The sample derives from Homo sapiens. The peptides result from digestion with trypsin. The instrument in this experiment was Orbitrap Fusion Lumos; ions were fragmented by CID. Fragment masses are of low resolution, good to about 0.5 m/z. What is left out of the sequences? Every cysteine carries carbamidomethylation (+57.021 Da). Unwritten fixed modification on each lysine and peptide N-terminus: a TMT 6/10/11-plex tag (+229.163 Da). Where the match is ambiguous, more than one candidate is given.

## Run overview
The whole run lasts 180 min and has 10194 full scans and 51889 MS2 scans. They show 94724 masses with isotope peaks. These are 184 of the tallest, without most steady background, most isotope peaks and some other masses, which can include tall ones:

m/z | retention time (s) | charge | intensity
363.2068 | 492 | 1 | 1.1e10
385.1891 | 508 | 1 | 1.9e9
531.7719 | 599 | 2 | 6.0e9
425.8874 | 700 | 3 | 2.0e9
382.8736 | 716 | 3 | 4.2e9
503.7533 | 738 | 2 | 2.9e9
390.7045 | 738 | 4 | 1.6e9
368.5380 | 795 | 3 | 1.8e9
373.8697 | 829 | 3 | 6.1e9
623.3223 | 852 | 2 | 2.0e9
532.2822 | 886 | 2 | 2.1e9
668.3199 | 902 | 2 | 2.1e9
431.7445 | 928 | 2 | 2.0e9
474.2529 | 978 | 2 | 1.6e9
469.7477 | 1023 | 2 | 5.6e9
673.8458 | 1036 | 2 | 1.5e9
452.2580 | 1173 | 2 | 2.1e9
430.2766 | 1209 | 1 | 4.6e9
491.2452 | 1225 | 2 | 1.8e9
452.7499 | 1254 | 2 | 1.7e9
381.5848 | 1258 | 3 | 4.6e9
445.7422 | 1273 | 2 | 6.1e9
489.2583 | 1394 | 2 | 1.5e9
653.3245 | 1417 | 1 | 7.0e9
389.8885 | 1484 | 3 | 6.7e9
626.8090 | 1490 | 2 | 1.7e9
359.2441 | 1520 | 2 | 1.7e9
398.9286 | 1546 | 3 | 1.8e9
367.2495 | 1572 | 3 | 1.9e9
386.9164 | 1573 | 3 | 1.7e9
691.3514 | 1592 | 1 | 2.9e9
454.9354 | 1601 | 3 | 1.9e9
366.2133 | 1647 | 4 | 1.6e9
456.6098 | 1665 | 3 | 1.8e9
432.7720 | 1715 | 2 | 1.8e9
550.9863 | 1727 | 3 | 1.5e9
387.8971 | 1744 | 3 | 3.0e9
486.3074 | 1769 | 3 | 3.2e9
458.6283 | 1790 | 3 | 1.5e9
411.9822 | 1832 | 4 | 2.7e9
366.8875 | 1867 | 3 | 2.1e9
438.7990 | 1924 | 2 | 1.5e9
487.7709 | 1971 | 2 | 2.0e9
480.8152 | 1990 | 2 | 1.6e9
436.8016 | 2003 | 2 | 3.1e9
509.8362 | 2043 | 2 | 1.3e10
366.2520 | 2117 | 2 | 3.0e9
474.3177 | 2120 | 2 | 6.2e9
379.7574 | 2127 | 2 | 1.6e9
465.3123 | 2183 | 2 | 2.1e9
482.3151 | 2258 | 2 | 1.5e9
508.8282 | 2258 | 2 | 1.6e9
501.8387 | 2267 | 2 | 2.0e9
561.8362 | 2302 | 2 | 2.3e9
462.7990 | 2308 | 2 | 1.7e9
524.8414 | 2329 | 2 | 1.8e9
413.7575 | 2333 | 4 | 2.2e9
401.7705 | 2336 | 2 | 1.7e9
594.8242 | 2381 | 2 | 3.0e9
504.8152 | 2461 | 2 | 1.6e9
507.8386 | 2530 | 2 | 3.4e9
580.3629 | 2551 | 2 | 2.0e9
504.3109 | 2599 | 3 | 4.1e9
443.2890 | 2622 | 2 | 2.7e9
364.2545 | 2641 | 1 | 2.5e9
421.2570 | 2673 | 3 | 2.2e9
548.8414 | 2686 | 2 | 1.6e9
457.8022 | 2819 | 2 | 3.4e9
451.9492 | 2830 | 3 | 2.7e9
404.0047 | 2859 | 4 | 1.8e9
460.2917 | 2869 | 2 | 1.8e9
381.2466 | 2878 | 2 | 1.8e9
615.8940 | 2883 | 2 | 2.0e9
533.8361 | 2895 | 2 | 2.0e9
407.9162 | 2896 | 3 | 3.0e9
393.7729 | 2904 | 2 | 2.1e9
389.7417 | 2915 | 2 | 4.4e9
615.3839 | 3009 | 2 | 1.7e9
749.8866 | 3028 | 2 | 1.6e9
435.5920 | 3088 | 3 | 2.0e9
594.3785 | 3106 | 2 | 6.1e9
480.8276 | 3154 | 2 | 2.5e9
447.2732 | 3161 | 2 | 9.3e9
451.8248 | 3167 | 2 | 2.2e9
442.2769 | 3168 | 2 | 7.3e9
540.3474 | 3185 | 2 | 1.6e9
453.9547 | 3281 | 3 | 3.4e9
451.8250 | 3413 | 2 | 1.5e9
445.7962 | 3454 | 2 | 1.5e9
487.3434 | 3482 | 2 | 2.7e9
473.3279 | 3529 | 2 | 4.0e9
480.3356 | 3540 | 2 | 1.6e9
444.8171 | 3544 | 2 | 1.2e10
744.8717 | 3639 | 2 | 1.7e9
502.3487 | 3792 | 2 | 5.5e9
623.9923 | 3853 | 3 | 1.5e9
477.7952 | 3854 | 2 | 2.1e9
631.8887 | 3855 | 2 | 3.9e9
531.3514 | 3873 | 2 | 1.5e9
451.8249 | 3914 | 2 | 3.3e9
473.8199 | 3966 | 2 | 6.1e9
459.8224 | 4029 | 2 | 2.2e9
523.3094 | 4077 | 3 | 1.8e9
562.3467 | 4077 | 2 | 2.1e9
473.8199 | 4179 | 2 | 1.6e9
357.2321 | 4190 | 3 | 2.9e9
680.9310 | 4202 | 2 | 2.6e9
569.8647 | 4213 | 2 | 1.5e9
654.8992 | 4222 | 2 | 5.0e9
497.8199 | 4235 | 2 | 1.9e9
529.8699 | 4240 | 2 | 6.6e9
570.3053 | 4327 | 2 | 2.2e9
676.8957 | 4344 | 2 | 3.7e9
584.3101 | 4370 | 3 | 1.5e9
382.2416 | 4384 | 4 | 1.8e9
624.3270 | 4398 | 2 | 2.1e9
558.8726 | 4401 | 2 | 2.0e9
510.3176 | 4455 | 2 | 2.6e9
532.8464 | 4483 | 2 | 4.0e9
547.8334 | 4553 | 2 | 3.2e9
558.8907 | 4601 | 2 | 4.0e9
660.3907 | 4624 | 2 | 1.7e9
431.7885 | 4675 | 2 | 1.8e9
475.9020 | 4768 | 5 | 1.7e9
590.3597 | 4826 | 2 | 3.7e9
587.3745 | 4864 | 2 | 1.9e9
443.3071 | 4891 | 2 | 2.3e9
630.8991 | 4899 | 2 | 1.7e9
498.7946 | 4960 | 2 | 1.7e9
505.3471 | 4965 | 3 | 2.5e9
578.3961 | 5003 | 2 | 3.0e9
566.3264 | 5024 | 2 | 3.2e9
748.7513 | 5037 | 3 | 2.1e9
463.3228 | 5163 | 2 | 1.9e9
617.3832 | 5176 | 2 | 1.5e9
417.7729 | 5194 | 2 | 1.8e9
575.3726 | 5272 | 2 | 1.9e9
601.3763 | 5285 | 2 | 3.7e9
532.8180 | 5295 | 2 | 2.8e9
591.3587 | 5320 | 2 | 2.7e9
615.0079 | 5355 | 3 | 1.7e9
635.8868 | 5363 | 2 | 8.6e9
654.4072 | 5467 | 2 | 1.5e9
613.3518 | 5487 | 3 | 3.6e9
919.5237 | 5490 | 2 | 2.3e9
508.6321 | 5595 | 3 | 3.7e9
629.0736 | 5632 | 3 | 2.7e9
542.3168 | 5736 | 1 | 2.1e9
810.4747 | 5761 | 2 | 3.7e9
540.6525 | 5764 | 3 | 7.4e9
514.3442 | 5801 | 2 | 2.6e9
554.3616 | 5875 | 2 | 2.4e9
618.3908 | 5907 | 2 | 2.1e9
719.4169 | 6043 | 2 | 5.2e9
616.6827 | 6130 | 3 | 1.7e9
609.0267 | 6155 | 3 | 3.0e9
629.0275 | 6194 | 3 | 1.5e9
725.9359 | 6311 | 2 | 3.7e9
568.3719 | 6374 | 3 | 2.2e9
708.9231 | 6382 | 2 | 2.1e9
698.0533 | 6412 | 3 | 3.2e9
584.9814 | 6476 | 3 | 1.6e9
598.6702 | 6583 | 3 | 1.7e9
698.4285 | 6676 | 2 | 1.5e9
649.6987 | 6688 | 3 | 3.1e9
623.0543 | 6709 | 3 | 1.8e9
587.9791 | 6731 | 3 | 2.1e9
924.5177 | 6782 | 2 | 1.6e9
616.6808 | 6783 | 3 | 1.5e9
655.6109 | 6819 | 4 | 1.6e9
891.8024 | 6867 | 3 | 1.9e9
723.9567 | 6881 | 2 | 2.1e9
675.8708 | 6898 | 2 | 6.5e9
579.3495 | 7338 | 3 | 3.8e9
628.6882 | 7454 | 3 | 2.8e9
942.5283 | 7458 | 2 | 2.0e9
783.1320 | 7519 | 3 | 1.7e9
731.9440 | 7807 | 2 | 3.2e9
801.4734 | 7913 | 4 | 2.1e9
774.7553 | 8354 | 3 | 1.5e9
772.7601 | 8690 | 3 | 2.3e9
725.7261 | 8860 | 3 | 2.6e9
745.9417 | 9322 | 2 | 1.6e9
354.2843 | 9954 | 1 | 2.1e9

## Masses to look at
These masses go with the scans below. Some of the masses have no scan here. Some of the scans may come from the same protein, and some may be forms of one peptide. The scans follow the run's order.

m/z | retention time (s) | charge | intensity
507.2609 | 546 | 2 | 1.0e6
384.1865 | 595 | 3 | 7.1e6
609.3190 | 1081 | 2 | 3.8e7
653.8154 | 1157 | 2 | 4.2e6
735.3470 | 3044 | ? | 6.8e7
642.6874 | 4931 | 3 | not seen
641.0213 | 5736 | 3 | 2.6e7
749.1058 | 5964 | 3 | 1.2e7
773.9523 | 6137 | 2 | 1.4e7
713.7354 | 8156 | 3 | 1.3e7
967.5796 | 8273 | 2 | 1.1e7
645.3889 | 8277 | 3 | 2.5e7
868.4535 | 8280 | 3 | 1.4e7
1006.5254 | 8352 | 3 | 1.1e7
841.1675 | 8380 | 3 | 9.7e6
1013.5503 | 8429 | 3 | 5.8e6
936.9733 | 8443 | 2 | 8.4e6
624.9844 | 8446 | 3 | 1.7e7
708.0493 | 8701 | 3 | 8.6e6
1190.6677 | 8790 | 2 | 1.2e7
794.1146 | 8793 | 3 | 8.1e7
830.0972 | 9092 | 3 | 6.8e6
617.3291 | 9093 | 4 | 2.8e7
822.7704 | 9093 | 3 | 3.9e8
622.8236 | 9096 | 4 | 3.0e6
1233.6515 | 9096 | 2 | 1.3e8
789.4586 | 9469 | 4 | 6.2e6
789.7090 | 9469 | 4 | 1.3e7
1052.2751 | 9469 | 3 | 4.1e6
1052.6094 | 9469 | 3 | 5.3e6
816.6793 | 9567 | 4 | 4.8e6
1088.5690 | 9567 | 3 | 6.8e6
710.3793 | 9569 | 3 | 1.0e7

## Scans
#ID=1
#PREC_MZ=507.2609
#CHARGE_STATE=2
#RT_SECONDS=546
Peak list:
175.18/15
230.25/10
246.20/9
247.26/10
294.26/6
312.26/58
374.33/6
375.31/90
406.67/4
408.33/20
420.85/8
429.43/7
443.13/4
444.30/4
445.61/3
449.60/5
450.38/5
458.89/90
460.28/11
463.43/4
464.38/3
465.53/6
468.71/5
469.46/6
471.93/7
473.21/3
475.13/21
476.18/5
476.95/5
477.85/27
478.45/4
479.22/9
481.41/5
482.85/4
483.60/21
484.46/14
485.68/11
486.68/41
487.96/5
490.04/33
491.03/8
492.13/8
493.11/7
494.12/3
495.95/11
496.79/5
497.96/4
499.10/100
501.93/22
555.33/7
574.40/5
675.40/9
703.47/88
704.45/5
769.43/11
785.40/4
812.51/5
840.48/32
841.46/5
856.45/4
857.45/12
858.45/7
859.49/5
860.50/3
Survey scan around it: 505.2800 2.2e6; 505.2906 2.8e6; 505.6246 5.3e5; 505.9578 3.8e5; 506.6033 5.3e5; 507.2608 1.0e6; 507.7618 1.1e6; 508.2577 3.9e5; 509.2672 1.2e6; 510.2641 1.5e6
Assigned peaks: no assignments
First choice: no reliable match

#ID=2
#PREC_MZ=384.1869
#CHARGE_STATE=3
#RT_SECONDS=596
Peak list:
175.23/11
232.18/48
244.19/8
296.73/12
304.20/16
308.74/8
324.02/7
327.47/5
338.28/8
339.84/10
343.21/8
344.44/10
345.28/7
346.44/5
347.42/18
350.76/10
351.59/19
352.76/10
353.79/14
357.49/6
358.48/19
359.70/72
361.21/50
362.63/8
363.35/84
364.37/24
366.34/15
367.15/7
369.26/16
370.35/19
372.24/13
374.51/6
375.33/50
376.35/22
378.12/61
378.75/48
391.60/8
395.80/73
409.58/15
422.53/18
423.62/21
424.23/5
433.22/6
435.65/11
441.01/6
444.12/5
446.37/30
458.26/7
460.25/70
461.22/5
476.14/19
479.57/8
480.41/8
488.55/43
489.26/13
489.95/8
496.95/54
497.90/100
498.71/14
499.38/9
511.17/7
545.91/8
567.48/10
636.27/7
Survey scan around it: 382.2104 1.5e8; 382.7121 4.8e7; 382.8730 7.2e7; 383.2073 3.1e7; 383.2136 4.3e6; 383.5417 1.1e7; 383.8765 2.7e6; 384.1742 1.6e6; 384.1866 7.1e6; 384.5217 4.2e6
Assigned peaks:
y1 175.23
y2 232.18
b3^2 338.28
y3-18 343.21
y3 361.21
b4^2 395.80
y4-18 458.26
b5^2 460.25
y4 476.14
b6^2 488.55
y5 636.27
First choice: RECDEGR
Match confidence: good
From: Cullin-1 (CUL1, Q13616)

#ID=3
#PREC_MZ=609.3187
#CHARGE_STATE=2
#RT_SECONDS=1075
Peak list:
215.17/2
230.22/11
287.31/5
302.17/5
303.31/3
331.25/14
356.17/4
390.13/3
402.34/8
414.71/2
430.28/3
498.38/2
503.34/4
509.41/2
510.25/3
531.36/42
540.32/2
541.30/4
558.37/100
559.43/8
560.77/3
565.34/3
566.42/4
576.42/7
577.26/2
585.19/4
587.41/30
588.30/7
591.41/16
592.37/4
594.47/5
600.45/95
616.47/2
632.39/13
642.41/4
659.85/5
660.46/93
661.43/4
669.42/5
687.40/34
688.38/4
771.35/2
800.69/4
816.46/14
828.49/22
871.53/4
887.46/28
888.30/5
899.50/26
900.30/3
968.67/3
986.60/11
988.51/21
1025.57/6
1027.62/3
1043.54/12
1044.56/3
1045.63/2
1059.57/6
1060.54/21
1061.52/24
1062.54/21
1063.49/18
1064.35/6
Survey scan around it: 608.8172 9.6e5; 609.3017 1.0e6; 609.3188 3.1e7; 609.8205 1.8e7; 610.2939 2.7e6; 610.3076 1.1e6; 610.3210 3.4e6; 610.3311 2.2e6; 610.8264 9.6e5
Assigned peaks:
y2-17 215.17
y3-17 302.17
b1 331.25
y4 390.13
b2 402.34
a3 503.34
b3 531.36
y6-18 540.32
y6-17 541.30
y6 558.37
y6+i 559.43
prec-18^2 600.45
a4 632.39
b4-18 642.41
b4 660.46
b4+i 661.43
y7-18 669.42
y7 687.40
y7+i 688.38
y8 816.46
b6 828.49
a7 871.53
y9 887.46
y9+i 888.30
b7 899.50
b7+i 900.30
b8 986.60
b9-18 1025.57
b9 1043.54
b9+i 1044.56
First choice: TAEEPAASGR
Match confidence: firm
From: Inner centromere protein (INCENP, Q9NQS7)

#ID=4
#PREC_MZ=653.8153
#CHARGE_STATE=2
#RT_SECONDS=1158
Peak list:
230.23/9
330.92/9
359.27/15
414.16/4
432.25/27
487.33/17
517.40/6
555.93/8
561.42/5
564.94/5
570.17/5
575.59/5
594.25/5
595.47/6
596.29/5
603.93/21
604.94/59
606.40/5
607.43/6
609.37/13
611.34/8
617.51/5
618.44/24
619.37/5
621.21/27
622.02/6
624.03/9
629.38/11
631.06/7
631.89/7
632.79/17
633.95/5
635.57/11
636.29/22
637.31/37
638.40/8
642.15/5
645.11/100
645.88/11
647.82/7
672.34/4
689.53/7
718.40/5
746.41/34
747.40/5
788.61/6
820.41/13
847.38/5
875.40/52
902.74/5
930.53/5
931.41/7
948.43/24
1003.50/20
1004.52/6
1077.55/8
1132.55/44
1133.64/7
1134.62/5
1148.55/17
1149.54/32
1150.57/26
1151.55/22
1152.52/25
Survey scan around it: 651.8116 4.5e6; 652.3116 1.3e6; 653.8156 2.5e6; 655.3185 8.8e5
Assigned peaks:
b1 359.27
y3-18 414.16
y3 432.25
b2 487.33
y4 561.42
b3 618.44
b3+i 619.37
prec-18^2 645.11
y5-17 672.34
a4 718.40
b4 746.41
b4+i 747.40
y6 820.41
b5 875.40
y7-18 930.53
y7-17 931.41
y7 948.43
b6 1003.50
b6+i 1004.52
b7 1132.55
b7+i 1133.64
First choice: EQMQEQER
Match confidence: firm
From: Microphthalmia-associated transcription factor (MITF, O75030)

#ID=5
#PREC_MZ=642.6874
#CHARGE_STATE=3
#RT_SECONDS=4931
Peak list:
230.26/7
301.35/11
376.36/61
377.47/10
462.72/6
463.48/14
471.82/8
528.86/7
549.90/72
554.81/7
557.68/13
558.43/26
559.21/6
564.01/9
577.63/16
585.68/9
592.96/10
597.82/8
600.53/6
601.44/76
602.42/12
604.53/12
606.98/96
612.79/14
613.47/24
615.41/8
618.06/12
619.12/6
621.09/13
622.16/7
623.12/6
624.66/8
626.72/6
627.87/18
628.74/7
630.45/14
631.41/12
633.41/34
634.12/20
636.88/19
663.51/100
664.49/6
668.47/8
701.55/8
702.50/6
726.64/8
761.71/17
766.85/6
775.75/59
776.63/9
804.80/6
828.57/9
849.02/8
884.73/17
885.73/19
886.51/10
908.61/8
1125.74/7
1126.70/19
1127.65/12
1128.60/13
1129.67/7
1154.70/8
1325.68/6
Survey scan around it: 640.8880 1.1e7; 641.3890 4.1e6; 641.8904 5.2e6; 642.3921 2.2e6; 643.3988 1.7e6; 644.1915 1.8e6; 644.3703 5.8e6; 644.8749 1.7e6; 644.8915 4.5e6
Assigned peaks: no assignments
First choice: none found

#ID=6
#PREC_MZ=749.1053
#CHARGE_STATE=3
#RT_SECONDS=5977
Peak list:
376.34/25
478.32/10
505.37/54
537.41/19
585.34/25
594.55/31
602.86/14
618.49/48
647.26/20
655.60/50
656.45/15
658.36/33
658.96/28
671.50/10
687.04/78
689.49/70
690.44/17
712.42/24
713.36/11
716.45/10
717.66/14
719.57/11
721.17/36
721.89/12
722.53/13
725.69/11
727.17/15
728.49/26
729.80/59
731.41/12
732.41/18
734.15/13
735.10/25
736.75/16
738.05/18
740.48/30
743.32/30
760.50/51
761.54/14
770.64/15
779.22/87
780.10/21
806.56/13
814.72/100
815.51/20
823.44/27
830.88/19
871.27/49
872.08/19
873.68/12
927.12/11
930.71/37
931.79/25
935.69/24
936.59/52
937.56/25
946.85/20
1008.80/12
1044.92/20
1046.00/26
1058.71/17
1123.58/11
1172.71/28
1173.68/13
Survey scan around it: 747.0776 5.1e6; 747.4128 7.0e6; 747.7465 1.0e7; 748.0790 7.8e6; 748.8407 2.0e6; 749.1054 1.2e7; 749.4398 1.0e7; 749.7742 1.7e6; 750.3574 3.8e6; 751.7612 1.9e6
Assigned peaks:
y1 376.34
y2 505.37
b3 or b8-18^2 585.34
b8^2 594.55
y3 618.49
y10^2 655.60
b9^2 658.36
y4-18 671.50
b10^2 687.04
y4 689.49
y4+i 690.44
y5 760.50
y5+i 761.54
b12^2 779.22
b13^2 814.72
b5 823.44
b14^2 871.27
y6 873.68
y7 930.71
y7+i 931.79
b15^2 935.69
b6 936.59
b6+i 937.56
y8 1058.71
y9 1172.71
y9+i 1173.68
First choice: LLETHIHNQGLAAIEK
Match confidence: firm
From: Cullin-1 (CUL1, Q13616)

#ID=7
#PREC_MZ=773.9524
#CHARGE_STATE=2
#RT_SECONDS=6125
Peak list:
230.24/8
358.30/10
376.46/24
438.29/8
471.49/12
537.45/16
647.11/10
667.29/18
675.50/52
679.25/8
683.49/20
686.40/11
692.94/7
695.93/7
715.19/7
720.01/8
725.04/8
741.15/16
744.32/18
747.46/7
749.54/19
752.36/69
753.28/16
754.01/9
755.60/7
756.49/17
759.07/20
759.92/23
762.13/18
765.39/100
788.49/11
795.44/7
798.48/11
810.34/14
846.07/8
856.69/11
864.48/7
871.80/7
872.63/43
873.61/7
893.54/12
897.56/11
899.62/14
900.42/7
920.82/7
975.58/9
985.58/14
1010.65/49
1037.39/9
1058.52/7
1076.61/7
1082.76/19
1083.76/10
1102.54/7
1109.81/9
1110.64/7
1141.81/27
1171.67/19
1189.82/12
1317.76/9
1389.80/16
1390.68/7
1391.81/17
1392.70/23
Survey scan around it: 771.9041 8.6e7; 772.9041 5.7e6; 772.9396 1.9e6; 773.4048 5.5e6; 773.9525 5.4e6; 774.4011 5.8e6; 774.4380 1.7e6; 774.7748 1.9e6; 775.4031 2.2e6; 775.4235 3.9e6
Assigned peaks:
b1 358.30
y1 376.46
b2 471.49
y3 675.50
b4 686.40
prec-18^2 765.39
b6 872.63
b6+i 873.61
y6 975.58
b7 985.58
y7-18 1058.52
y7 1076.61
b8 1171.67
y8 1189.82
First choice: QITNADLWK
Match confidence: firm
From: Tudor domain-containing protein 7 (TDRD7, Q8NHU6)

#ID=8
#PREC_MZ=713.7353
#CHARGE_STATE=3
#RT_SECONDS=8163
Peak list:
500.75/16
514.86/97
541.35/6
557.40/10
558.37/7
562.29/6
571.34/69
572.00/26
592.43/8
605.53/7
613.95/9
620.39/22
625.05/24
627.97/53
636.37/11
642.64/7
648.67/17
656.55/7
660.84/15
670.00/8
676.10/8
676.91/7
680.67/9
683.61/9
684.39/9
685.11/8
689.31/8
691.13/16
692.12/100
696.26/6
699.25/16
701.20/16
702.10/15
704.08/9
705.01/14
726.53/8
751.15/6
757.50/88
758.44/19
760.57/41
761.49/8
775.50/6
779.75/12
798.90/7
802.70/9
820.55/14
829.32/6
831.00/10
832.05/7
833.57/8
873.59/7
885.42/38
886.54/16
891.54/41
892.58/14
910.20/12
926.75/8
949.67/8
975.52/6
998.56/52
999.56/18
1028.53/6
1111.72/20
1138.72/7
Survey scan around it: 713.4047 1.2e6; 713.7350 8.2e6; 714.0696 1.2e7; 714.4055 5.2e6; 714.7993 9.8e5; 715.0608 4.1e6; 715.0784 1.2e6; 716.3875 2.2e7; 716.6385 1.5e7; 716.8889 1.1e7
Assigned peaks:
b8^2 514.86
b9^2 571.34
a4 592.43
y16^3 613.95
b4 620.39
y10^2 625.05
b10^2 627.97
b11^2 692.12
y6 757.50
y6+i 758.44
y13^2 760.57
b6 or b13^2 820.55
b7-18 873.59
y7 885.42
y7+i 886.54
b7 891.54
b7+i 892.58
b15^2 926.75
y8 998.56
y8+i 999.56
b8 1028.53
y9 1111.72
First choice: AFGDVTAHLLQPCLVLR
Match confidence: firm
From: Unhealthy ribosome biogenesis protein 2 homolog (URB2, Q14146)

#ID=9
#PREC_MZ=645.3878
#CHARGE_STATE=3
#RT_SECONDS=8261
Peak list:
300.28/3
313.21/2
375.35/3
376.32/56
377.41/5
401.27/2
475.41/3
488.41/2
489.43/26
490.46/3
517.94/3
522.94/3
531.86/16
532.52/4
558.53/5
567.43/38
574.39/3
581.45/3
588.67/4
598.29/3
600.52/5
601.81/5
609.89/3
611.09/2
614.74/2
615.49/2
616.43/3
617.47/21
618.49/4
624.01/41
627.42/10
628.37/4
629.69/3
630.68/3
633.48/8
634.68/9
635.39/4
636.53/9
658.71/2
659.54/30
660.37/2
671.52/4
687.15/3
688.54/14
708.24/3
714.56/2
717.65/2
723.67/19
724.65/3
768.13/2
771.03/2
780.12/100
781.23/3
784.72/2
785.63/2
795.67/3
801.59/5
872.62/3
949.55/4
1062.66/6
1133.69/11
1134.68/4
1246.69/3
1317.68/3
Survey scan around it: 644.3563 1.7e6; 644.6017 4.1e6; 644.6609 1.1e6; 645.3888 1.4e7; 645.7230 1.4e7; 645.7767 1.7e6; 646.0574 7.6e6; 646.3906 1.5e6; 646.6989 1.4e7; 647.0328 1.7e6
Assigned peaks:
y1 376.32
y1+i 377.41
y2 489.43
y2+i 490.46
y7^2 567.43
y3-18 600.52
y8^2 624.01
b2-17 671.52
b2 688.54
b8^2 723.67
b9^2 780.12
b3 801.59
y7 1133.69
y7+i 1134.68
y8 1246.69
First choice: KTIEWAEEIK
Match confidence: good
From: Ubiquitin-associated protein 1 (UBAP1, Q9NZ09)

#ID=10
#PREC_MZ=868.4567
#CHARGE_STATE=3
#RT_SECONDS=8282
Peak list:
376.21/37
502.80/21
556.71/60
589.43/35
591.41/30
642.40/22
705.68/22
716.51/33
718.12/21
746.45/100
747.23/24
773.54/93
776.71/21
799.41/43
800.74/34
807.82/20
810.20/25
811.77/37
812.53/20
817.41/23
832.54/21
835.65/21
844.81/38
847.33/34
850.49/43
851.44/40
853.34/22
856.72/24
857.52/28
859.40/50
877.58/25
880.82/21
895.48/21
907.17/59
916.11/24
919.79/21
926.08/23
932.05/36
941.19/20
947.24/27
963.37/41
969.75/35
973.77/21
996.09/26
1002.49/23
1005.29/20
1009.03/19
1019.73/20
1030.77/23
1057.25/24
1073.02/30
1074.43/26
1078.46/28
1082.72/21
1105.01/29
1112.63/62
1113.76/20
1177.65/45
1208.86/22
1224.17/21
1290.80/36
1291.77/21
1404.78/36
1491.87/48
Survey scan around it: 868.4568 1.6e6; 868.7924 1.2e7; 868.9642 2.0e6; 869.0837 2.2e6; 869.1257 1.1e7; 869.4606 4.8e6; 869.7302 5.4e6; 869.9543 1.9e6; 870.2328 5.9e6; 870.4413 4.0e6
Assigned peaks:
y1 376.21
y4 716.51
b12^2 746.45
y5 773.54
b15-18^2 907.17
b15^2 916.11
b8 1078.46
y8 1112.63
y8+i 1113.76
b9 1177.65
b10 1290.80
b10+i 1291.77
b11 1404.78
b12 1491.87
First choice: DGYADIVDVLNSPLEGPDQK
Match confidence: firm
From: Acyl-coenzyme A thioesterase 1 (ACOT1, Q86TX2) (or a close relative)

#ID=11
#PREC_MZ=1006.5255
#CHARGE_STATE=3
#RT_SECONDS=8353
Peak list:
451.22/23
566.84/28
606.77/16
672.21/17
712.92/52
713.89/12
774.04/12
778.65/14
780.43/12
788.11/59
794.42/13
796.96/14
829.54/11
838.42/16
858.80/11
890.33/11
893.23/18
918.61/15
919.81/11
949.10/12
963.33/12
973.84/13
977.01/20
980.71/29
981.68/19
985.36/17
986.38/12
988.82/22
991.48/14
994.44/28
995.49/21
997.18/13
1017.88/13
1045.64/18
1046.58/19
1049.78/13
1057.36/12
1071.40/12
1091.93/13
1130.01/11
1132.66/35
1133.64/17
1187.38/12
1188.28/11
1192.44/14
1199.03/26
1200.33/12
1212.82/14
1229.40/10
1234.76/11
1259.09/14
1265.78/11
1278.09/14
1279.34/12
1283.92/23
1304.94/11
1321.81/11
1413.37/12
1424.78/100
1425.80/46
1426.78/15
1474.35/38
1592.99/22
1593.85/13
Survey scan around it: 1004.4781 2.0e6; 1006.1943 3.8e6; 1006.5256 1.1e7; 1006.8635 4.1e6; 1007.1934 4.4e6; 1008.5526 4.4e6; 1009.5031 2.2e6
Assigned peaks:
y3 451.22
y12^2 712.92
b12-18^2 788.11
y13^2 794.42
b12^2 796.96
b16^2 988.82
b7 1045.64
b8 1132.66
b8+i 1133.64
b21^2 1283.92
y12 1424.78
y12+i 1425.80
b12 1592.99
b12+i 1593.85
First choice: EGLQFIQSPLSYPGTQEQYAVYLR isolated at M+1
Match confidence: fair
From: Zinc finger CCCH domain-containing protein 7A (ZC3H7A, Q8IWR0), if the peptide is right

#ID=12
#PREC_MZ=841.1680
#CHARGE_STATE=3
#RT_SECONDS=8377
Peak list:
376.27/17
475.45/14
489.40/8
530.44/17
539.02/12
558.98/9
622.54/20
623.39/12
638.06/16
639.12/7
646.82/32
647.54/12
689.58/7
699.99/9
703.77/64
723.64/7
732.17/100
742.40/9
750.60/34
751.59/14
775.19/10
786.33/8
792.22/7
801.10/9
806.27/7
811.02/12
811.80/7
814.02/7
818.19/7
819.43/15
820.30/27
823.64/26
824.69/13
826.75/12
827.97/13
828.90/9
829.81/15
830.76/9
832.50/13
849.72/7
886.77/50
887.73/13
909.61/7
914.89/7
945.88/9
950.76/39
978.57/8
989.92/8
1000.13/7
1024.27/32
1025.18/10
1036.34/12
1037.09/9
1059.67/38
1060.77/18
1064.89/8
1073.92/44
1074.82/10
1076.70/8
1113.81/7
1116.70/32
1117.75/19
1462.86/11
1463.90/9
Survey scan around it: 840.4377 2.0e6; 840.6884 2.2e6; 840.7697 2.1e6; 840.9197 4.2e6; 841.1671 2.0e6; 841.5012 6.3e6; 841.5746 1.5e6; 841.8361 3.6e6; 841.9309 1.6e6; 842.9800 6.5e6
Assigned peaks:
y1 376.27
y2 475.45
b7^2 489.40
b8^2 539.02
y8^2 558.98
y3 622.54
b10-18^2 638.06
b10^2 646.82
b11^2 703.77
b12^2 732.17
y4 750.60
y4+i 751.59
y5 849.72
y14^2 or b15^2 886.77
b16^2 950.76
b17^2 1024.27
y7 1059.67
y7+i 1060.77
b18-18^2 1064.89
b18^2 1073.92
b8 1076.70
y8 1116.70
y8+i 1117.75
b12 1462.86
b12+i 1463.90
First choice: IHVGNQVVSELGPIVQFVK
Match confidence: firm
From: Metaxin-2 (MTX2, O75431)

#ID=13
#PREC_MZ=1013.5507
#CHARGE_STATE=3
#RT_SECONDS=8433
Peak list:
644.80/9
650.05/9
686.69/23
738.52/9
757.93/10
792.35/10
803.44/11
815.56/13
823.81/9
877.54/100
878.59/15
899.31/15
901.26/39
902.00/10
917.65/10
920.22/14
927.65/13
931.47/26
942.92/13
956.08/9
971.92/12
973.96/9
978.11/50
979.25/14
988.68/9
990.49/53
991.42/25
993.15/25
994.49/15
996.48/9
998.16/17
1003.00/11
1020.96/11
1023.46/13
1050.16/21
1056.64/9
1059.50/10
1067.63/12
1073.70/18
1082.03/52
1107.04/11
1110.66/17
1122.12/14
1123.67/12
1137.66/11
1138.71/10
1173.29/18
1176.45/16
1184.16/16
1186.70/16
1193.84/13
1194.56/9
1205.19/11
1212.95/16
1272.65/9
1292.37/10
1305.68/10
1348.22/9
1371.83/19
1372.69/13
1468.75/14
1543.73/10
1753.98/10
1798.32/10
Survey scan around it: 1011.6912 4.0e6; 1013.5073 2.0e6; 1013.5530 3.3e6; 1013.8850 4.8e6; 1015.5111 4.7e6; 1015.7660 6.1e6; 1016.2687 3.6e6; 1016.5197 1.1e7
Assigned peaks:
b12^2 686.69
y5 877.54
y5+i 878.59
b16^2 901.26
y6 990.49
y6+i 991.42
b8-17 1056.64
b8 1073.70
b19^2 1082.03
y7 1137.66
y7+i 1138.71
b9 1186.70
b21^2 1194.56
b12 1371.83
b12+i 1372.69
First choice: QETVGTLDLGGASTQITFLPQFEK
Match confidence: good
From: Nucleoside diphosphate phosphatase ENTPD5 (ENTPD5, O75356)

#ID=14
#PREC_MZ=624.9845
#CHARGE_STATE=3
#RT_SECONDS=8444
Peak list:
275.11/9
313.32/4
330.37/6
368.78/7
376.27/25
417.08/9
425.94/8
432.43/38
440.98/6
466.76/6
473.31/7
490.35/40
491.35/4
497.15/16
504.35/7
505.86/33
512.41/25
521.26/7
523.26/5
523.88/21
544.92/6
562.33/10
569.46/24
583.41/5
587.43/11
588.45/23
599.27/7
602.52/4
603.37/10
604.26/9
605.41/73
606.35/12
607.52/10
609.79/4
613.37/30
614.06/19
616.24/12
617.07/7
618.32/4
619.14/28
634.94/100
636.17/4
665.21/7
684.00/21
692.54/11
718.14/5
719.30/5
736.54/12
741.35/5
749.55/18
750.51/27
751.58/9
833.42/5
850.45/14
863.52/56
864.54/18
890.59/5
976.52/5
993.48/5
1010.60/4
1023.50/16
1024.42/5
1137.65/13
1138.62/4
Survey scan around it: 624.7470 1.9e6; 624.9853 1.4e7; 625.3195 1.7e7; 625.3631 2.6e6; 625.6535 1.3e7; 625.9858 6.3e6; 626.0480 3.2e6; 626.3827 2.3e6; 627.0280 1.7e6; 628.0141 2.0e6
Assigned peaks:
y4^2 368.78
y1 376.27
y5^2 425.94
b5^2 432.43
y2-17 473.31
y2 490.35
y2+i 491.35
y6^2 505.86
b6^2 512.41
y7^2 562.33
b7^2 569.46
y3-18 587.43
b3 603.37
y3 605.41
y3+i 606.35
prec-18^3 619.14
b8^2 634.94
b9^2 692.54
y4 736.54
b10^2 749.55
b4 750.51
b4+i 751.58
y5-17 833.42
y5 850.45
b5 863.52
b5+i 864.54
y6-17 993.48
y6 1010.60
b6 1023.50
b6+i 1024.42
b7 1137.65
b7+i 1138.62
First choice: LMEFLCNMDNK
Match confidence: firm
From: Inner centromere protein (INCENP, Q9NQS7)

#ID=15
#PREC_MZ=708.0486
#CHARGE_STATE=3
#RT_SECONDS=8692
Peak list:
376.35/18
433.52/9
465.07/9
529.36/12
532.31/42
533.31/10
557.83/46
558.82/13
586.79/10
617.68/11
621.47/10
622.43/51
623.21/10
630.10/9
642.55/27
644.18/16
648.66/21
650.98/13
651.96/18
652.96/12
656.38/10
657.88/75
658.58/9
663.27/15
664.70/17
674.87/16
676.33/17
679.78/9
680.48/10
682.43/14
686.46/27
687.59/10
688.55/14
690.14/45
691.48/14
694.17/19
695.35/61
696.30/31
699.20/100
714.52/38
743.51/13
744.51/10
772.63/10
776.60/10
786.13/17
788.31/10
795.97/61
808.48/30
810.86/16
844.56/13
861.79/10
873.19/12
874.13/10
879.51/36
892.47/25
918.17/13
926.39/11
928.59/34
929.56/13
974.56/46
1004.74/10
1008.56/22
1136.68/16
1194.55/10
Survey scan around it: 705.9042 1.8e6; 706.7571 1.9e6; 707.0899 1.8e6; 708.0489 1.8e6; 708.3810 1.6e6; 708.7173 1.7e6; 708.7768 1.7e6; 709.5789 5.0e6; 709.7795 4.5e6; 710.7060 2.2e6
Assigned peaks:
b3 529.36
y4 532.31
y4+i 533.31
b8^2 557.83
b9^2 622.43
b4 642.55
b10^2 657.88
y11^2 690.14
y5 695.35
y5+i 696.30
b11^2 714.52
b5 743.51
b12^2 795.97
y6 808.48
y7 879.51
b14^2 918.17
b7 928.59
b7+i 929.56
b15^2 974.56
y8 1008.56
y9 1194.55
First choice: SLVLTGQWEALYDEIR
Match confidence: firm
From: Deoxyribose-phosphate aldolase (DERA, Q9Y315)

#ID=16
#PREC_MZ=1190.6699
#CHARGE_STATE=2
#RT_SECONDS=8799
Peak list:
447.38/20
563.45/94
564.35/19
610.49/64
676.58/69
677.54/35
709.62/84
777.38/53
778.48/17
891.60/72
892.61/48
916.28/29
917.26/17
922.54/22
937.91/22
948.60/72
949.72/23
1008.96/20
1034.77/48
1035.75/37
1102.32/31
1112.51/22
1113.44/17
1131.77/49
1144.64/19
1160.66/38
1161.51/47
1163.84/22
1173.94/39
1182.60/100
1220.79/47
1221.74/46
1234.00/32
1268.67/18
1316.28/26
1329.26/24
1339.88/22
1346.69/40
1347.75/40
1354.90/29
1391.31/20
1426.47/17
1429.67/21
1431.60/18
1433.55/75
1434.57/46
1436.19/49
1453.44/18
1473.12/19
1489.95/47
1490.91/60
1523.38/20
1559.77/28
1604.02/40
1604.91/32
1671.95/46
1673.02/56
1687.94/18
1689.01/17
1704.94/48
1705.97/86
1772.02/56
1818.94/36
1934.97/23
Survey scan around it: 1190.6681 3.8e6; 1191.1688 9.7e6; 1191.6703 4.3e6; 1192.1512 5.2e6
Assigned peaks:
y2 447.38
b2 563.45
b2+i 564.35
y3 610.49
b3 676.58
b3+i 677.54
y4 709.62
b5 891.60
b5+i 892.61
b6 948.60
b6+i 949.72
y7 1034.77
y7+i 1035.75
b8 1160.66
y9 1220.79
b10 1346.69
b10+i 1347.75
y12 1489.95
y13 1604.02
y13+i 1604.91
b13 1671.95
b13+i 1673.02
y14-17 1687.94
y14-17+i 1689.01
y14 1704.94
First choice: FWITNGPDADVLIVYAK
Match confidence: firm
From: Isovaleryl-CoA dehydrogenase, mitochondrial (IVD, P26440)

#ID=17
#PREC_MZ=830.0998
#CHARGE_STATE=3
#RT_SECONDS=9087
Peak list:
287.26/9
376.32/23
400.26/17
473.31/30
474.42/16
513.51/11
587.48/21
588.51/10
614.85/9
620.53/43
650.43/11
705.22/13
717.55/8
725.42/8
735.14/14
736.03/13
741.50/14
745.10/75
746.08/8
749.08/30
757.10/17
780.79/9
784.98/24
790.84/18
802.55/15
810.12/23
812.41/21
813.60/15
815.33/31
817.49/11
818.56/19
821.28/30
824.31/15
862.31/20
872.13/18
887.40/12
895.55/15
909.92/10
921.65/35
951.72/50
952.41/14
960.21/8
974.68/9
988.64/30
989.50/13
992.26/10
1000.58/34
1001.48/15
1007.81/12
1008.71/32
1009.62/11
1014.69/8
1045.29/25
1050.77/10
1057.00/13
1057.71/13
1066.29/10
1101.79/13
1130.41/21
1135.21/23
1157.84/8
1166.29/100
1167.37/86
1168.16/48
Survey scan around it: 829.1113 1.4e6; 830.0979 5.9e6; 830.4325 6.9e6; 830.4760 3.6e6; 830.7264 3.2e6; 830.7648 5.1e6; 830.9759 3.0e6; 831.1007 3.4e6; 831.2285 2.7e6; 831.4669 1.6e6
Assigned peaks:
b1 287.26
y1 376.32
b2 400.26
y2 473.31
b3 513.51
y3 587.48
y3+i 588.51
y10^2 745.10
b11^2 749.08
y11^2 802.55
prec-18^3 824.31
y13^2 895.55
b14^2 951.72
y6-18 974.68
y14^2 988.64
b7 1000.58
b7+i 1001.48
b15^2 1008.71
y15^2 1045.29
b16^2 1057.00
y16^2 or b8 1101.79
First choice: GIIWGEDTLMEYLENPK and a sodium ion in place of a proton (+21.982 Da), position not fixed by the fragments
Match confidence: good
From: Cytochrome c (CYCS, P99999)

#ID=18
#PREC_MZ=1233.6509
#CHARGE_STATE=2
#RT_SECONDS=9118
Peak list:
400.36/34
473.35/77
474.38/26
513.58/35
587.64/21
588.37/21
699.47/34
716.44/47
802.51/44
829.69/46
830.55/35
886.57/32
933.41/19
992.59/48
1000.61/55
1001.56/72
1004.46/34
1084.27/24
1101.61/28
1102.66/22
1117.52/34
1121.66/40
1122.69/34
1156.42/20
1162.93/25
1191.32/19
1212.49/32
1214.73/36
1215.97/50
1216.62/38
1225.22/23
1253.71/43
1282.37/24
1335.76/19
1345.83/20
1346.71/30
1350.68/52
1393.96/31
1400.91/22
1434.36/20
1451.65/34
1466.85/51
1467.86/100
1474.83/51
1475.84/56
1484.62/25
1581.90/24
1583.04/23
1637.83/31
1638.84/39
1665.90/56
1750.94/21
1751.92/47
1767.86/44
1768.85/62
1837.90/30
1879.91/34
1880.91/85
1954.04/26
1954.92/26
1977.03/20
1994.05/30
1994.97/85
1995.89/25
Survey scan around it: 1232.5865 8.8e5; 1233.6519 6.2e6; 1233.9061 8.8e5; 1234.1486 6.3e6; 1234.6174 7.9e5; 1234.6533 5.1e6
Against scan 17, the neutral mass is about 21.99 Da lighter. The peaks in common include scan 17's b2, b7 and y2.
Assigned peaks:
b2 400.36
y2 473.35
y2+i 474.38
b4 699.47
y4 716.44
y5 829.69
y6 992.59
b7 1000.61
b8 1101.61
b8+i 1102.66
y7 1121.66
y7+i 1122.69
b9 1214.73
b10 1345.83
y10 1466.85
b11 1474.83
b11+i 1475.84
y11 1581.90
y11+i 1583.04
b12 1637.83
b12+i 1638.84
b13 1750.94
y13 1767.86
b14 1879.91
y14 1954.04
y14+i 1954.92
b15-17 1977.03
b15 1994.05
First choice: GIIWGEDTLMEYLENPK
Match confidence: firm
From: Cytochrome c (CYCS, P99999)

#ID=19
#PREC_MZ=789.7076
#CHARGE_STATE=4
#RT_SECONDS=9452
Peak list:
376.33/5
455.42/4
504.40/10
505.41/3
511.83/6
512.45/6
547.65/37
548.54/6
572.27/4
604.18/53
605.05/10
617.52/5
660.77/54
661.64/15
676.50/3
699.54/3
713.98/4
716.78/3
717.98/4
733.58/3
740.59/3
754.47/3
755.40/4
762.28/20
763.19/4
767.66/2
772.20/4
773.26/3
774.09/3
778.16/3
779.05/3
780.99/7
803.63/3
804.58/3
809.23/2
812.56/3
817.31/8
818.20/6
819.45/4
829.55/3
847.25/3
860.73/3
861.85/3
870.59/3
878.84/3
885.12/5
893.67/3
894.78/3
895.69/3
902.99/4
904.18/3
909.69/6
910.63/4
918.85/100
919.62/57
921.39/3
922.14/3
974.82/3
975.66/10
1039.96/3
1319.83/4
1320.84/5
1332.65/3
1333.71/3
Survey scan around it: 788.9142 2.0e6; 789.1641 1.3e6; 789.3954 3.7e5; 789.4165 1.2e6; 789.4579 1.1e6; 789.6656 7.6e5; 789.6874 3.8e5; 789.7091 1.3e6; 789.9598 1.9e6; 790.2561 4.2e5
Assigned peaks:
y1 376.33
y2 504.40
y2+i 505.41
b8^2 547.65
b9^2 604.18
y3 617.52
b10^2 660.77
b4 699.54
y11^2 762.28
y12^2 812.56
y14^2 918.85
b10 1319.83
First choice: ELVQPLLALLPDTPGPEPELWLQK isolated at M+1
Match confidence: fair
Could also be: ELVQPLLALLPDTPGPEPELWLQ(deam)K, speculative
From: Unhealthy ribosome biogenesis protein 2 homolog (URB2, Q14146)

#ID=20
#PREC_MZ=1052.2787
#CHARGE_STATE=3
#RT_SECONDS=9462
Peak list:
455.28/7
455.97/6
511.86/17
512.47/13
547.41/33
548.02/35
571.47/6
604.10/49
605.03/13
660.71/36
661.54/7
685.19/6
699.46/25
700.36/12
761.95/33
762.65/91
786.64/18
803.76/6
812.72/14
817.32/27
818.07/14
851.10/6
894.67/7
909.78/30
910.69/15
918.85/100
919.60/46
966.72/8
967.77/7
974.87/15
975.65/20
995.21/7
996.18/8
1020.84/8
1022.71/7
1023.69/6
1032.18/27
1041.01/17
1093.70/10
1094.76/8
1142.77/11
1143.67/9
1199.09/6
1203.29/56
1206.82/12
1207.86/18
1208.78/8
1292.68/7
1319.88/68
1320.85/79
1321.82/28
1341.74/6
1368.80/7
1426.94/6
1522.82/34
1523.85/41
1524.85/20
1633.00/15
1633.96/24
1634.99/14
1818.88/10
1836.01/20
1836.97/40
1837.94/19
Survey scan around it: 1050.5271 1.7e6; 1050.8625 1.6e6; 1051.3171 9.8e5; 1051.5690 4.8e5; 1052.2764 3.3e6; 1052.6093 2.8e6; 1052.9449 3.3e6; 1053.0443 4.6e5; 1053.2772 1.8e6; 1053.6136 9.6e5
Assigned peaks:
b7^2 511.86
b8^2 547.41
b3 571.47
b9^2 604.10
b10^2 660.71
y9^2 685.19
b4 699.46
b4+i 700.36
y11^2 761.95
y12^2 812.72
b13^2 817.32
y14^2 918.85
y15^2 974.87
b7 1022.71
b7+i 1023.69
b8 1093.70
b8+i 1094.76
y7 1142.77
y7+i 1143.67
b9 1206.82
y21^2 1292.68
b10 1319.88
y9 1368.80
y11 1522.82
b13 1633.00
y14 1836.01
First choice: ELVQPLLALLPDTPGPEPELWLQK
Match confidence: firm
From: Unhealthy ribosome biogenesis protein 2 homolog (URB2, Q14146)

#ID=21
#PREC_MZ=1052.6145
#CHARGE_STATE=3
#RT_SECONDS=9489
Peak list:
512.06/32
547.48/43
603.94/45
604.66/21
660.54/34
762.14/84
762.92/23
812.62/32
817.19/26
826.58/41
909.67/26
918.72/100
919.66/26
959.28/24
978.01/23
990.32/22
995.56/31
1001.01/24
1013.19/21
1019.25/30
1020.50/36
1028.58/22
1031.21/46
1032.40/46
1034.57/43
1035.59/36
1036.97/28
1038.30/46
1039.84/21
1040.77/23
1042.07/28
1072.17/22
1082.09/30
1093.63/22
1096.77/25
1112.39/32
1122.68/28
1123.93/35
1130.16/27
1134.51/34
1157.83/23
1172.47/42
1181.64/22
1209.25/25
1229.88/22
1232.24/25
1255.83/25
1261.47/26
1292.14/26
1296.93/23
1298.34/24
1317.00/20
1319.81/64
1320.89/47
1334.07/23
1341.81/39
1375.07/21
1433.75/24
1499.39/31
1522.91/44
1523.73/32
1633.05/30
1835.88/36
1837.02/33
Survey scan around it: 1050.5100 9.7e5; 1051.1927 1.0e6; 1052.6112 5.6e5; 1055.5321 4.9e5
Assigned peaks: no assignments
First choice: no reliable match

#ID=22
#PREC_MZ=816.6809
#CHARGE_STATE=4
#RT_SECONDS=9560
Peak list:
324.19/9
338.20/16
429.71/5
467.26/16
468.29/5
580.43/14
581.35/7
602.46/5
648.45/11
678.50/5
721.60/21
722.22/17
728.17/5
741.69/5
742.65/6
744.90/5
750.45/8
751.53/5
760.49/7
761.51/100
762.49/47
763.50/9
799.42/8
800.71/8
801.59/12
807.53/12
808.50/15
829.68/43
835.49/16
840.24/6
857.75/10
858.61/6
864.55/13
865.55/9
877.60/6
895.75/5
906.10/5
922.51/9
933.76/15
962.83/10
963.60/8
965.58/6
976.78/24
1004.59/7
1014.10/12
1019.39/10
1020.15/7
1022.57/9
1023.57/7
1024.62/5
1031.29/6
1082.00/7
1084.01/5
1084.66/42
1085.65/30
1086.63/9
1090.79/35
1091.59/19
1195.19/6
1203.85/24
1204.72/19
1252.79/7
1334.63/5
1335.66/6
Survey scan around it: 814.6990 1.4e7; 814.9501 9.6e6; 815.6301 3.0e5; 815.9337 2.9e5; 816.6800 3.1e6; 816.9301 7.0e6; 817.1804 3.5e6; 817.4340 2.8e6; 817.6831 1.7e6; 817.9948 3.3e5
Assigned peaks:
y2 338.20
y3 467.26
y3+i 468.29
y4 580.43
y4+i 581.35
b4 648.45
y6 750.45
b5 761.51
b5+i 762.49
y7 807.53
b6 858.61
y8 864.55
y8+i 865.55
y9 965.58
y10 1022.57
y10+i 1023.57
b8 1084.66
b8+i 1085.65
y21^2 1090.79
y23^2 1203.85
b11 1335.66
First choice: GTLFLPPEPGPFPGIVDMFGTGGGLLEYR
Match confidence: good
From: Acyl-coenzyme A thioesterase 1 (ACOT1, Q86TX2) (or a close relative)

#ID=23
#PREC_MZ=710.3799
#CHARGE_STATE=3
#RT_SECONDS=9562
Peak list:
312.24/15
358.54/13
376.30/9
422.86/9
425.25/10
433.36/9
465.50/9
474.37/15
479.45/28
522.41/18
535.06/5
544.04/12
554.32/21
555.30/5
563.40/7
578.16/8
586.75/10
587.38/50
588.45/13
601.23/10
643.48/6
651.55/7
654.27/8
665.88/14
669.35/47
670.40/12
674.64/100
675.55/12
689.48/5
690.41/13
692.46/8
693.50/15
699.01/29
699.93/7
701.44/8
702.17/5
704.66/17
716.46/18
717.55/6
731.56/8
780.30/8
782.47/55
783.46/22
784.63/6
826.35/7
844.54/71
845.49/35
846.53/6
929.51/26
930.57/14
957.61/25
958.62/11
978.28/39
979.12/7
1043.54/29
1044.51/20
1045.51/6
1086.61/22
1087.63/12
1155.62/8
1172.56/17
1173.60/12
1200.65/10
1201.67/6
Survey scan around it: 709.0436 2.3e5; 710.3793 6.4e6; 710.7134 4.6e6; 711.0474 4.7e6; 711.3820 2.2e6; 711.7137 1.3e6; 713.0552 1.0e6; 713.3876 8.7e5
Assigned peaks:
y2 312.24
y3 425.25
y7^2 465.50
b2 474.37
y8^2 522.41
b7-18^2 535.06
b7^2 544.04
y4 554.32
y4+i 555.30
y9^2 586.75
b3 587.38
b3+i 588.45
y10^2 643.48
y5 669.35
y5+i 670.40
b9^2 674.64
prec-18^3 704.66
b4 716.46
b4+i 717.55
y6 782.47
y6+i 783.46
b5 844.54
b5+i 845.49
y7 929.51
y7+i 930.57
b6 957.61
b6+i 958.62
b14^2 978.28
y8 1043.54
y8+i 1044.51
b7 1086.61
b7+i 1087.63
y9-17 1155.62
y9 1172.56
y9+i 1173.60
b8 1200.65
b8+i 1201.67
First choice: MLIEQLENFLDEIHR
Match confidence: firm
From: Integrator complex subunit 6 (INTS6, Q9UL03)

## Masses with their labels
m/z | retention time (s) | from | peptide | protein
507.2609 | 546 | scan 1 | unlabelled | -
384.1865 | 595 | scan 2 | RECDEGR | CUL1
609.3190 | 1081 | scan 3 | TAEEPAASGR | INCENP
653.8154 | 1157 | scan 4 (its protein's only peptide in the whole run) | EQMQEQER | MITF (rests on one peptide)
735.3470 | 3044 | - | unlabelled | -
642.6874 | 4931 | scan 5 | unlabelled | -
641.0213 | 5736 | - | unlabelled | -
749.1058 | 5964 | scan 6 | LLETHIHNQGLAAIEK | CUL1
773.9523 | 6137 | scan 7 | QITNADLWK | TDRD7
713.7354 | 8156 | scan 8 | AFGDVTAHLLQPCLVLR | URB2
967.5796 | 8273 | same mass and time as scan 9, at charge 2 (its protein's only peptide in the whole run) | KTIEWAEEIK | UBAP1 (rests on one peptide)
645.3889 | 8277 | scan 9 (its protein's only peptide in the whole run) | KTIEWAEEIK | UBAP1 (rests on one peptide)
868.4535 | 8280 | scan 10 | DGYADIVDVLNSPLEGPDQK | ACOT1 (or a close relative)
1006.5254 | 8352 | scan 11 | EGLQFIQSPLSYPGTQEQYAVYLR isolated at M+1 (uncertain) | ZC3H7A, if the peptide is right
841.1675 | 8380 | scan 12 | IHVGNQVVSELGPIVQFVK | MTX2
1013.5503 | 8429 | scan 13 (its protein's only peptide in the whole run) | QETVGTLDLGGASTQITFLPQFEK | ENTPD5 (rests on one peptide)
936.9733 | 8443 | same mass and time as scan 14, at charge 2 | LMEFLCNMDNK | INCENP
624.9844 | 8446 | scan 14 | LMEFLCNMDNK | INCENP
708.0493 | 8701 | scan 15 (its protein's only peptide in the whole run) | SLVLTGQWEALYDEIR | DERA (rests on one peptide)
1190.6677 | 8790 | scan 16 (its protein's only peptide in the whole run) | FWITNGPDADVLIVYAK | IVD (rests on one peptide)
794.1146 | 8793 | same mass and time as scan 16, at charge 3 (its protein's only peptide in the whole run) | FWITNGPDADVLIVYAK | IVD (rests on one peptide)
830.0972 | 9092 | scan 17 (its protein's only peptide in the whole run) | GIIWGEDTLMEYLENPK with a sodium ion in place of a proton (+21.982 Da) (unlocalised) | CYCS (rests on one peptide)
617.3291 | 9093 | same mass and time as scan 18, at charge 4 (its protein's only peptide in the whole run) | GIIWGEDTLMEYLENPK | CYCS (rests on one peptide)
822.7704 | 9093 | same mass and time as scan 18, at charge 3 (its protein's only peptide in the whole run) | GIIWGEDTLMEYLENPK | CYCS (rests on one peptide)
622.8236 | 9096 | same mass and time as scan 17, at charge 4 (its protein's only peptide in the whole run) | GIIWGEDTLMEYLENPK plus a sodium ion in place of a proton (+21.982 Da), site not determined | CYCS (rests on one peptide)
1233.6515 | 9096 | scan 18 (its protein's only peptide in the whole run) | GIIWGEDTLMEYLENPK | CYCS (rests on one peptide)
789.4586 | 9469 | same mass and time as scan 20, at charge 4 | ELVQPLLALLPDTPGPEPELWLQK | URB2
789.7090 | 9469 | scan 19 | ELVQPLLALLPDTPGPEPELWLQK isolated at M+1 (uncertain) | URB2
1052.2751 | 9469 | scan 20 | ELVQPLLALLPDTPGPEPELWLQK | URB2
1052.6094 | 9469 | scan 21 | unlabelled | -
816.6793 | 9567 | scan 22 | GTLFLPPEPGPFPGIVDMFGTGGGLLEYR | ACOT1 (or a close relative)
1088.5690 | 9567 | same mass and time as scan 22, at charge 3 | GTLFLPPEPGPFPGIVDMFGTGGGLLEYR | ACOT1 (or a close relative)
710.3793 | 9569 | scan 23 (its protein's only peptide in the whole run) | MLIEQLENFLDEIHR | INTS6 (rests on one peptide)

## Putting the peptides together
- Scans 2 and 6: 2 peptides of Cullin-1 (CUL1, Q13616). These scans cover residues 147-153 and 339-354 of its 776 residues.
- Scans 3 and 14: 2 peptides of Inner centromere protein (INCENP, Q9NQS7). These scans cover residues 19-29 and 343-352 of its 918 residues.
- Scans 8, 19 and 20: 2 peptides of Unhealthy ribosome biogenesis protein 2 homolog (URB2, Q14146). These scans cover residues 193-209 and 578-601 of its 1524 residues.
- Scans 10 and 22: 2 peptides of Acyl-coenzyme A thioesterase 1 (ACOT1, Q86TX2). These scans cover residues 146-174 and 287-306 of its 421 residues. Each could also come from a close relative.